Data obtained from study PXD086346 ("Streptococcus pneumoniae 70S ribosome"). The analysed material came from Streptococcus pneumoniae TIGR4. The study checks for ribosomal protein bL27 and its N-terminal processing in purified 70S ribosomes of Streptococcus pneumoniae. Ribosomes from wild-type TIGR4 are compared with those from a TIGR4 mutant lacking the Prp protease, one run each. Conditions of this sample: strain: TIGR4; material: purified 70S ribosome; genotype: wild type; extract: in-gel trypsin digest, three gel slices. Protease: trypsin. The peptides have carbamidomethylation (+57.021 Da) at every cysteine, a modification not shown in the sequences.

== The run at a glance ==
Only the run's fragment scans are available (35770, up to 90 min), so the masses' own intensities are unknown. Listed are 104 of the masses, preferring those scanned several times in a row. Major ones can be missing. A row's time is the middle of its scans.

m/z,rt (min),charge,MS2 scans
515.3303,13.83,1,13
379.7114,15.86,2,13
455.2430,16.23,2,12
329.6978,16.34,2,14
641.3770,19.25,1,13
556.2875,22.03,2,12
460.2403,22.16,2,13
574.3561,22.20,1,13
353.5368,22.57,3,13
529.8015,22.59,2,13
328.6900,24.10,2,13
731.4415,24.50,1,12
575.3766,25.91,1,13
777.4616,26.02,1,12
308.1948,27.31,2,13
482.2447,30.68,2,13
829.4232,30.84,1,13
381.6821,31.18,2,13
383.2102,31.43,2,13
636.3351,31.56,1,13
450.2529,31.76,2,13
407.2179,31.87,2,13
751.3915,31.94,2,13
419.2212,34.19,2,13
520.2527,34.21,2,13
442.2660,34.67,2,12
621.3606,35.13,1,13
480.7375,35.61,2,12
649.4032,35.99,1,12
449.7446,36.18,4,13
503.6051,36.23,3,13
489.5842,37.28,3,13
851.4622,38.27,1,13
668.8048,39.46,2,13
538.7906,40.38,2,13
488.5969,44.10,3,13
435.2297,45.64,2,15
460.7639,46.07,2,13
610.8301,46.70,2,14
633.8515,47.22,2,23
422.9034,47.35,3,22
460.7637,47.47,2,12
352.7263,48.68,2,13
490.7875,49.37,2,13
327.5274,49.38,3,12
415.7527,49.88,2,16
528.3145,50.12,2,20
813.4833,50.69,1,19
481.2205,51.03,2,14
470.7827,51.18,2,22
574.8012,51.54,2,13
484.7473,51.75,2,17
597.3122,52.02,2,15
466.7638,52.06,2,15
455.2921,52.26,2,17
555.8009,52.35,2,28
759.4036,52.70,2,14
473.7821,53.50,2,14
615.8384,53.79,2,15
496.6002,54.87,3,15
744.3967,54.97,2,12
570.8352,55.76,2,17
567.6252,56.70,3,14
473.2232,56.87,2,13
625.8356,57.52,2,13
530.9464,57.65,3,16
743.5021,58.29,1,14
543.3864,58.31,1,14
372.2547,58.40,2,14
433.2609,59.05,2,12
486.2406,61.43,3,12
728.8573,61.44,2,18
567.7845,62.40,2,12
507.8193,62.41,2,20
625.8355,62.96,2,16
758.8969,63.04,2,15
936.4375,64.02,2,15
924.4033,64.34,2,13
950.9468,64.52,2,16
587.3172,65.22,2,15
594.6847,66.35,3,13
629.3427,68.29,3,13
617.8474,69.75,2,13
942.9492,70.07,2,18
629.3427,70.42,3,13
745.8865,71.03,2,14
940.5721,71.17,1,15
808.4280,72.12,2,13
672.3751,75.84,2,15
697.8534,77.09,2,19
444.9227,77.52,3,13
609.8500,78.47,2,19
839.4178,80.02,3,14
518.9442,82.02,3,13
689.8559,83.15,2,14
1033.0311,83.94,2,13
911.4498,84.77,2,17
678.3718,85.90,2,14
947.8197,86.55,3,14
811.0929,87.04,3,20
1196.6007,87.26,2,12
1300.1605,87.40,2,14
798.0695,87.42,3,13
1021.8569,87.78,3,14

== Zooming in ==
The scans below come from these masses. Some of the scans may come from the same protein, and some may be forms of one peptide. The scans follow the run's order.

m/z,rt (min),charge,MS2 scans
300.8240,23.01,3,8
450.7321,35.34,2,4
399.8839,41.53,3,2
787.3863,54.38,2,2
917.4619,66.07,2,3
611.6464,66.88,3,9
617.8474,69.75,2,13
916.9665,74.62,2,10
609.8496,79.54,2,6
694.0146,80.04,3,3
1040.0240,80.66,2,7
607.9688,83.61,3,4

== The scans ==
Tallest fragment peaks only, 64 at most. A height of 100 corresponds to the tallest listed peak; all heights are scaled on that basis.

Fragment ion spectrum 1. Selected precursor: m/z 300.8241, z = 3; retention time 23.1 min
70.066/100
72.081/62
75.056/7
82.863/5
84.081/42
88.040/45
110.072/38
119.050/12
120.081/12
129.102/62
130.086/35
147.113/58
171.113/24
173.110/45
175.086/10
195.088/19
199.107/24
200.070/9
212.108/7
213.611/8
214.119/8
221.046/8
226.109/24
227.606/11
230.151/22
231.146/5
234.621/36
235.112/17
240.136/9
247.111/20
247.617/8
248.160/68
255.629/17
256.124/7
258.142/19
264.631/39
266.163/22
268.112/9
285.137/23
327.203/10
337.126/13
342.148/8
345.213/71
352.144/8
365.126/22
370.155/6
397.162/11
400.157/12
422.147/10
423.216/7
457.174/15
Marked peaks:
mz,ion
147.113,y1
248.160,y2
345.213,y3
173.110,y3++
400.157,b3
457.174,b4
129.102,y1-H2O
130.086,y1-NH3
230.151,y2-H2O
327.203,y3-H2O
88.040,a1
235.112,a2
171.113,internal PT-CO
195.088,internal HG
199.107,internal PT
285.137,internal FH
70.066,Imm-P
72.081,Imm-V
84.081,Imm-K-NH3
110.072,Imm-H
120.081,Imm-F
Candidate: DFHGVPTK (prob. 98%)
Source protein: Large ribosomal subunit protein uL5 (rplE, Q97SV1)

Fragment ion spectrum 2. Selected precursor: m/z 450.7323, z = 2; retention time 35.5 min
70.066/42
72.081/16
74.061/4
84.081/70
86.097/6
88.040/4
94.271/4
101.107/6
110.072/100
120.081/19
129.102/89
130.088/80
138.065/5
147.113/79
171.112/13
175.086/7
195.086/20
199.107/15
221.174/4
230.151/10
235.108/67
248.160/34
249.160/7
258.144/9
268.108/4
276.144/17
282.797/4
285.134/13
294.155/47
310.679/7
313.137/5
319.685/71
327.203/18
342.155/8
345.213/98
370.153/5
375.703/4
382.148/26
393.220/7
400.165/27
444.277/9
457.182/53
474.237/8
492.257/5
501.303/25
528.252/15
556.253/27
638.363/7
The same neutral mass as scan 1, in a different charge state, but 12 min later. The peaks in common include that scan's b3, b4, y1, y2 and y3.
Marked peaks:
mz,ion
147.113,y1
248.160,y2
345.213,y3
444.277,y4
501.303,y5
638.363,y6
319.685,y6++
393.220,y7++
400.165,b3
457.182,b4
556.253,b5
129.102,y1-H2O
130.088,y1-NH3
230.151,y2-H2O
327.203,y3-H2O
310.679,y6-H2O++
382.148,b3-H2O
88.040,a1
235.108,a2
171.112,internal PT-CO
195.086,internal HG
199.107,internal PT
285.134,internal FH
294.155,internal HGV
342.155,internal FHG
70.066,Imm-P
72.081,Imm-V
74.061,Imm-T
84.081,Imm-K-NH3
101.107,Imm-K
110.072,Imm-H
120.081,Imm-F
Candidate: DFHGVPTK (prob. 99%)
Source protein: Large ribosomal subunit protein uL5 (rplE, Q97SV1)

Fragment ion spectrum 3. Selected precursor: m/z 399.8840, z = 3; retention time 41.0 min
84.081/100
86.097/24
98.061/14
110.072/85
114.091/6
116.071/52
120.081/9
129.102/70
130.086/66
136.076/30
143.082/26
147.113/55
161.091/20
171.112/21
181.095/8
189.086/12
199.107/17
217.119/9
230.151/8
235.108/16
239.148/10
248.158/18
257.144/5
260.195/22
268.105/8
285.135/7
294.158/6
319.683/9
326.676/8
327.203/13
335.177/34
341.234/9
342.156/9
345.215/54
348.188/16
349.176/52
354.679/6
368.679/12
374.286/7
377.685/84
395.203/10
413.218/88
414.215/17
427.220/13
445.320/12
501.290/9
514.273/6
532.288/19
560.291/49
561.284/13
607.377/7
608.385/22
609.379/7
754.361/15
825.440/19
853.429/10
Against scan 1, the neutral mass is about 297.18 Da heavier. Shared peaks include that scan's y1, y2 and y3. Moved by the same mass: that scan's b4 to 754.361 (b6 here).
Marked peaks:
mz,ion
147.113,y1
248.158,y2
345.215,y3
319.683,y6++
413.218,b3
560.291,b4
349.176,b5++
754.361,b6
377.685,b6++
853.429,b7
427.220,b7++
129.102,y1-H2O
130.086,y1-NH3
230.151,y2-H2O
116.071,y2-NH3++
327.203,y3-H2O
395.203,b3-H2O
368.679,b6-H2O++
114.091,a1
532.288,a4
825.440,a7
171.112,internal PT-CO
181.095,internal PT-H2O
199.107,internal PT
285.135,internal FH
294.158,internal HGV
342.156,internal FHG
84.081,Imm-K-NH3
110.072,Imm-H
120.081,Imm-F
Candidate: (ac)-VRDFHGVPTK (prob. 85%)
Source protein: Large ribosomal subunit protein uL5 (rplE, Q97SV1)

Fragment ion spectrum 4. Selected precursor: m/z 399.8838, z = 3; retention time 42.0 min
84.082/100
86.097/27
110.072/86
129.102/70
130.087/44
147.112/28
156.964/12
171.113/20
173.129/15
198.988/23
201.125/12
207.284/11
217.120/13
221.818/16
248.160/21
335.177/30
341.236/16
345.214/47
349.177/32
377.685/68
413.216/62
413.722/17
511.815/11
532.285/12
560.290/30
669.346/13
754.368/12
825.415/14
The same precursor as scan 3. The peaks in common include that scan's b3, b4, b5++, b6, b6++, y1, y2 and y3.
Marked peaks:
mz,ion
147.112,y1
248.160,y2
345.214,y3
413.216,b3
560.290,b4
349.177,b5++
754.368,b6
377.685,b6++
129.102,y1-H2O
130.087,y1-NH3
532.285,a4
84.082,Imm-K-NH3
110.072,Imm-H
Candidate: (ac)-VRDFHGVPTK (prob. 90%)
Source protein: Large ribosomal subunit protein uL5 (rplE, Q97SV1)

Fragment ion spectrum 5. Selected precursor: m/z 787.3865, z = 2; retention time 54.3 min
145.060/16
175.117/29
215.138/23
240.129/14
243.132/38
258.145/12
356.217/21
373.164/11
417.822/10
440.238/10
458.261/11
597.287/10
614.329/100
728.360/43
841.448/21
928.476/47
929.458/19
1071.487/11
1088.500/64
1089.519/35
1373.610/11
Marked peaks: no assignments
Candidate: not identified

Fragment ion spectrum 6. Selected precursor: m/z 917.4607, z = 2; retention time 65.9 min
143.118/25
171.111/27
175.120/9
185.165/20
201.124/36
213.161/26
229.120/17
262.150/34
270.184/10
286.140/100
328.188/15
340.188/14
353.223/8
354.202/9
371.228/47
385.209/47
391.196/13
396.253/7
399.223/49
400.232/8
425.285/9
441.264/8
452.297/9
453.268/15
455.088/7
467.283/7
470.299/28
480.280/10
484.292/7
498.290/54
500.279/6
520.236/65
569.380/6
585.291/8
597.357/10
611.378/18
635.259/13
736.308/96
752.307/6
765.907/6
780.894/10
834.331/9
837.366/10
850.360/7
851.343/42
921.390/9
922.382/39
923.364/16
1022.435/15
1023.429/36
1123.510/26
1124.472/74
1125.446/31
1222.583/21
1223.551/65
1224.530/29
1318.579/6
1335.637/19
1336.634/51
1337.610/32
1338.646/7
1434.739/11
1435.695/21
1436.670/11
Marked peaks:
mz,ion
175.120,y1
262.150,y2
391.196,y3
520.236,y4
635.259,y5
736.308,y6
851.343,y7
922.382,y8
1023.429,y9
1124.472,y10
1223.551,y11
1336.634,y12
1435.695,y13
171.111,b2
286.140,b3
399.223,b4
498.290,b5
611.378,b6
480.280,b5-H2O
143.118,a2
371.228,a4
470.299,a5
185.165,internal IV-CO
201.124,internal VT
213.161,internal IV
229.120,internal LD
328.188,internal DIV
Candidate: GLDIVIVTTAN(deam)TDEESR (prob. 99%)
Source protein: Large ribosomal subunit protein uL5 (rplE, Q97SV1)

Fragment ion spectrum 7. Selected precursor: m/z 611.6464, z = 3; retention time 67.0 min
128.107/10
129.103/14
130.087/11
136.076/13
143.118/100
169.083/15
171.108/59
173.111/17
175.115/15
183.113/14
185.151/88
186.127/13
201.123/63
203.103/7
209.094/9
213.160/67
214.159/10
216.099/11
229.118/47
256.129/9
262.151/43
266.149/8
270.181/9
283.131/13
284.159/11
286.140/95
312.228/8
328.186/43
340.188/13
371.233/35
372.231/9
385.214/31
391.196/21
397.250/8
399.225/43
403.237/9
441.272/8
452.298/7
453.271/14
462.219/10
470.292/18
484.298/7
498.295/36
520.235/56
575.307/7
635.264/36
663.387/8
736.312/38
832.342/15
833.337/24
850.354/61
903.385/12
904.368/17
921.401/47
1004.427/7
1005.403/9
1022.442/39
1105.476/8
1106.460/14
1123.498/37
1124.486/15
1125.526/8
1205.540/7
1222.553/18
Against scan 6, this peptide measures about 0.99 Da lighter. Recurring here: that scan's b3, b4, b5, y2, y3, y4, y5 and y6. Shifted by that mass: that scan's y7 to 850.354, y8 to 921.401, y9 to 1022.442, y10 to 1123.498, y11 to 1222.553.
Marked peaks:
mz,ion
262.151,y2
391.196,y3
520.235,y4
635.264,y5
736.312,y6
850.354,y7
921.401,y8
1022.442,y9
1123.498,y10
1222.553,y11
286.140,b3
399.225,b4
498.295,b5
832.342,y7-H2O
833.337,y7-NH3
903.385,y8-H2O
904.368,y8-NH3
1004.427,y9-H2O
1005.403,y9-NH3
1105.476,y10-H2O
1106.460,y10-NH3
1205.540,y11-NH3
143.118,a2
183.113,internal VT-H2O
201.123,internal VT
203.103,internal TT
213.160,internal IV
216.099,internal NT
229.118,internal LD
312.228,internal VIV
328.186,internal DIV
441.272,internal LDIV
Candidate: GLDIVIVTTANTDEESR (prob. 99%)
Source protein: Large ribosomal subunit protein uL5 (rplE, Q97SV1)

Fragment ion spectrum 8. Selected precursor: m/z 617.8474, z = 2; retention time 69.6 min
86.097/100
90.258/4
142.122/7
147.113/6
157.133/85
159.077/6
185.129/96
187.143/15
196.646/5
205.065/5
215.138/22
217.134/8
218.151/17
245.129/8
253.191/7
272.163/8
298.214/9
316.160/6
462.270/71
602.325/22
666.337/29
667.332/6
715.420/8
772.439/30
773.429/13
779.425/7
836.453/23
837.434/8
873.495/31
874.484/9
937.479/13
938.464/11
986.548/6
Marked peaks:
mz,ion
147.113,y1
218.151,y2
462.270,y4
666.337,y6
779.425,y7
836.453,y8
937.479,y9
185.129,b2
298.214,b3
773.429,b8
715.420,y7-CH4SO
772.439,y8-CH4SO
157.133,a2
159.077,internal TG
187.143,internal LT-CO
205.065,internal GM(ox)
215.138,internal LT
217.134,internal PF-CO
245.129,internal PF
272.163,internal LTG
86.097,Imm-L/I
Candidate: ALLTGLGM(ox)PFAK (prob. 99%)
Source protein: Large ribosomal subunit protein uL5 (rplE, Q97SV1)

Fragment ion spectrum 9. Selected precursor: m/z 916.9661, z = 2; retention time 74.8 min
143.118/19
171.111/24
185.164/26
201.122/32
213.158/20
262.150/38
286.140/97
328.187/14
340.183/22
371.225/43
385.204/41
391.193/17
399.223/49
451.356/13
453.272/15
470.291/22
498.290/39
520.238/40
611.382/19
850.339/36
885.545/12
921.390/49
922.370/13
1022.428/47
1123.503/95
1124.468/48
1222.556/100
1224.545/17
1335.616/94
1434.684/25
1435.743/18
Same neutral mass as scan 7, in a different charge state, but 8 min later. The peaks in common include scan 7's y2, y3, y4, y7, y8, y9, y10 and y11.
Marked peaks:
mz,ion
262.150,y2
391.193,y3
520.238,y4
850.339,y7
921.390,y8
1022.428,y9
1123.503,y10
1222.556,y11
1335.616,y12
1434.684,y13
171.111,b2
286.140,b3
399.223,b4
498.290,b5
611.382,b6
143.118,a2
371.225,a4
185.164,internal IV-CO
201.122,internal VT
213.158,internal IV
328.187,internal DIV
Candidate: GLDIVIVTTANTDEESR (prob. 99%)
Source protein: Large ribosomal subunit protein uL5 (rplE, Q97SV1)

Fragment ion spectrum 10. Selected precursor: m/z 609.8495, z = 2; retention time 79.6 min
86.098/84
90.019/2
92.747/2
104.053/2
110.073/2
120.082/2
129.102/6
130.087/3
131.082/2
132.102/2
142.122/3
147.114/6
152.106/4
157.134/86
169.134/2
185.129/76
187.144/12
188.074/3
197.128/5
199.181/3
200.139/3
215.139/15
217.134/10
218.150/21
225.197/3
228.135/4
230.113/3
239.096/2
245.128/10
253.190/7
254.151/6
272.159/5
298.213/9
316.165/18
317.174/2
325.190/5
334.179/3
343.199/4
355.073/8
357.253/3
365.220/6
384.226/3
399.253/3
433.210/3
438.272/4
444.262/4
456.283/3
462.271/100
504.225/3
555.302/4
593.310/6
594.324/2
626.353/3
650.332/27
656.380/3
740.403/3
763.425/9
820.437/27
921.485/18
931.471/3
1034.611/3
Compared with scan 8, the neutral mass is about 16.00 Da lighter. The peaks in common include that scan's b2, b3, y1, y2 and y4. Moved by the same mass: that scan's y6 to 650.332, y7 to 763.425, y9 to 921.485.
Marked peaks:
mz,ion
147.114,y1
218.150,y2
365.220,y3
462.271,y4
593.310,y5
650.332,y6
763.425,y7
820.437,y8
921.485,y9
185.129,b2
298.213,b3
399.253,b4
456.283,b5
129.102,y1-H2O
130.087,y1-NH3
200.139,y2-H2O
444.262,y4-H2O
438.272,b5-H2O
157.134,a2
187.144,internal LT-CO
197.128,internal LT-H2O
215.139,internal LT
217.134,internal PF-CO
228.135,internal GLG
245.128,internal PF
254.151,internal LTG-H2O
272.159,internal LTG
316.165,internal PFA
86.098,Imm-L/I
104.053,Imm-M
120.082,Imm-F
Candidate: ALLTGLGMPFAK (prob. 99%)
Source protein: Large ribosomal subunit protein uL5 (rplE, Q97SV1)

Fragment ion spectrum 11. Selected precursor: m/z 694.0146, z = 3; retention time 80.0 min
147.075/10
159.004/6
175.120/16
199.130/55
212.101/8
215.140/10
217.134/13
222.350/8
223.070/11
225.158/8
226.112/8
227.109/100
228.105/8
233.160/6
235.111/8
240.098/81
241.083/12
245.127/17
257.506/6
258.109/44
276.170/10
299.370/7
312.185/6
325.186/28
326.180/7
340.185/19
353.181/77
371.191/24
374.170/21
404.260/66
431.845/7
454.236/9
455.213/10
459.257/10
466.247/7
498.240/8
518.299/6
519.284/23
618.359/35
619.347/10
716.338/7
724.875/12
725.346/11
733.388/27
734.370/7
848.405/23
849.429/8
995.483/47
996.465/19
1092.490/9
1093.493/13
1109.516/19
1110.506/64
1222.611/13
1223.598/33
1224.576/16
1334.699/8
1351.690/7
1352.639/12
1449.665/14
Marked peaks:
mz,ion
175.120,y1
276.170,y2
404.260,y3
519.284,y4
618.359,y5
733.388,y6
848.405,y7
995.483,y8
498.240,y8++
1110.506,y9
1223.598,y10
1352.639,y11
1449.665,y12
725.346,y12++
258.109,b2
371.191,b3
1092.490,y9-H2O
1093.493,y9-NH3
716.338,y12-H2O++
240.098,b2-H2O
241.083,b2-NH3
353.181,b3-H2O
217.134,internal FP-CO
245.127,internal FP
340.185,internal PEI
374.170,internal FPE
455.213,internal PEIN(deam)
Candidate: EQLIFPEIN(deam)FDDVDKTR (prob. 98%)
Source protein: Large ribosomal subunit protein uL5 (rplE, Q97SV1)

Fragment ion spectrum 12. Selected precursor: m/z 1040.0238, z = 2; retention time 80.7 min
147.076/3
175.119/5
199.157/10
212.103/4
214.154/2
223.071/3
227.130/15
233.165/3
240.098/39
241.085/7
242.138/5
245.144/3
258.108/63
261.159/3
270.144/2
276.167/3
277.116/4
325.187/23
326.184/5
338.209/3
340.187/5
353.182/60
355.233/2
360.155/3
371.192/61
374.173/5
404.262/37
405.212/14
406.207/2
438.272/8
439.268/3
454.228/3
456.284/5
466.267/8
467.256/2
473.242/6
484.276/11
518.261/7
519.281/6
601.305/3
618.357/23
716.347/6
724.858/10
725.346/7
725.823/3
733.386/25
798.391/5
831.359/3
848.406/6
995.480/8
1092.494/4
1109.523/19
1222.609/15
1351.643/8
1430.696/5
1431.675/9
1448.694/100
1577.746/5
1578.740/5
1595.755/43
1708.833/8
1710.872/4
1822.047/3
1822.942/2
Compared with scan 11, this peptide measures about 0.99 Da lighter. Recurring here: that scan's y1, y2, y3, y4, y5, y6, y7 and y8. Moved by the same mass, divided by the ion's charge: scan 11's y9 to 1109.523, y10 to 1222.609, y11 to 1351.643, y12 to 1448.694, y12++ to 724.858.
Marked peaks:
mz,ion
175.119,y1
276.167,y2
404.262,y3
519.281,y4
618.357,y5
733.386,y6
848.406,y7
995.480,y8
1109.523,y9
1222.609,y10
1351.643,y11
1448.694,y12
724.858,y12++
1595.755,y13
798.391,y13++
1708.833,y14
258.108,b2
371.192,b3
484.276,b4
716.347,y6-NH3
1092.494,y9-NH3
1430.696,y12-H2O
1431.675,y12-NH3
1577.746,y13-H2O
1578.740,y13-NH3
240.098,b2-H2O
241.085,b2-NH3
353.182,b3-H2O
466.267,b4-H2O
467.256,b4-NH3
456.284,a4
233.165,internal IF-CO
261.159,internal IF
340.187,internal PEI
355.233,internal QLI
374.173,internal FPE
454.228,internal PEIN
Candidate: EQLIFPEINFDDVDKTR (prob. 99%)
Source protein: Large ribosomal subunit protein uL5 (rplE, Q97SV1)

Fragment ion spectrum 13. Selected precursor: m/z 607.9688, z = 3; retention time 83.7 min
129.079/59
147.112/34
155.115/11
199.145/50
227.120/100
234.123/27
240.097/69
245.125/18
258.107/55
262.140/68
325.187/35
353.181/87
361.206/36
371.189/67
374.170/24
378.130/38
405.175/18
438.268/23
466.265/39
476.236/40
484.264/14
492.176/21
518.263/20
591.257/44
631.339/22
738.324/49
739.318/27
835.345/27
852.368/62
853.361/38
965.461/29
Relative to scan 12, the neutral mass is about 257.15 Da lighter. Shared peaks include scan 12's b2 and b3. Moved by the same mass: scan 12's y3 to 147.112 (y1 here), y4 to 262.140 (y2 here), y5 to 361.206 (y3 here), y6 to 476.236 (y4 here), y7 to 591.257 (y5 here).
Marked peaks:
mz,ion
147.112,y1
262.140,y2
361.206,y3
476.236,y4
591.257,y5
738.324,y6
852.368,y7
258.107,b2
371.189,b3
631.339,b5
835.345,y7-NH3
240.097,b2-H2O
353.181,b3-H2O
466.265,b4-H2O
245.125,internal FP
374.170,internal FPE
378.130,internal FDD
Candidate: EQLIFPEINFDDVDK (prob. 99%)
Source protein: Large ribosomal subunit protein uL5 (rplE, Q97SV1)

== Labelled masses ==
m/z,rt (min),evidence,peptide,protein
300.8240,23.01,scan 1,DFHGVPTK,rplE
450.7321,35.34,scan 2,DFHGVPTK,rplE
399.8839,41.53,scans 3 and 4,(ac)-VRDFHGVPTK,rplE
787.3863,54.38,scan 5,unassigned,-
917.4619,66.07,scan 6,GLDIVIVTTAN(deam)TDEESR,rplE
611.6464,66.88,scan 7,GLDIVIVTTANTDEESR,rplE
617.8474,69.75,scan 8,ALLTGLGM(ox)PFAK,rplE
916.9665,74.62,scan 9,GLDIVIVTTANTDEESR,rplE
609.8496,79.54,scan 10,ALLTGLGMPFAK,rplE
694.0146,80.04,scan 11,EQLIFPEIN(deam)FDDVDKTR,rplE
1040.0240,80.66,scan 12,EQLIFPEINFDDVDKTR,rplE
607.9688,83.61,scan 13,EQLIFPEINFDDVDK,rplE

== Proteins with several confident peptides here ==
- Scans 1, 2, 3, 4, 6, 7, 8, 9, 10, 11, 12 and 13: 6 peptides of Large ribosomal subunit protein uL5 (rplE, Q97SV1). These scans cover residues 112-121 and 135-180 of its 180 residues.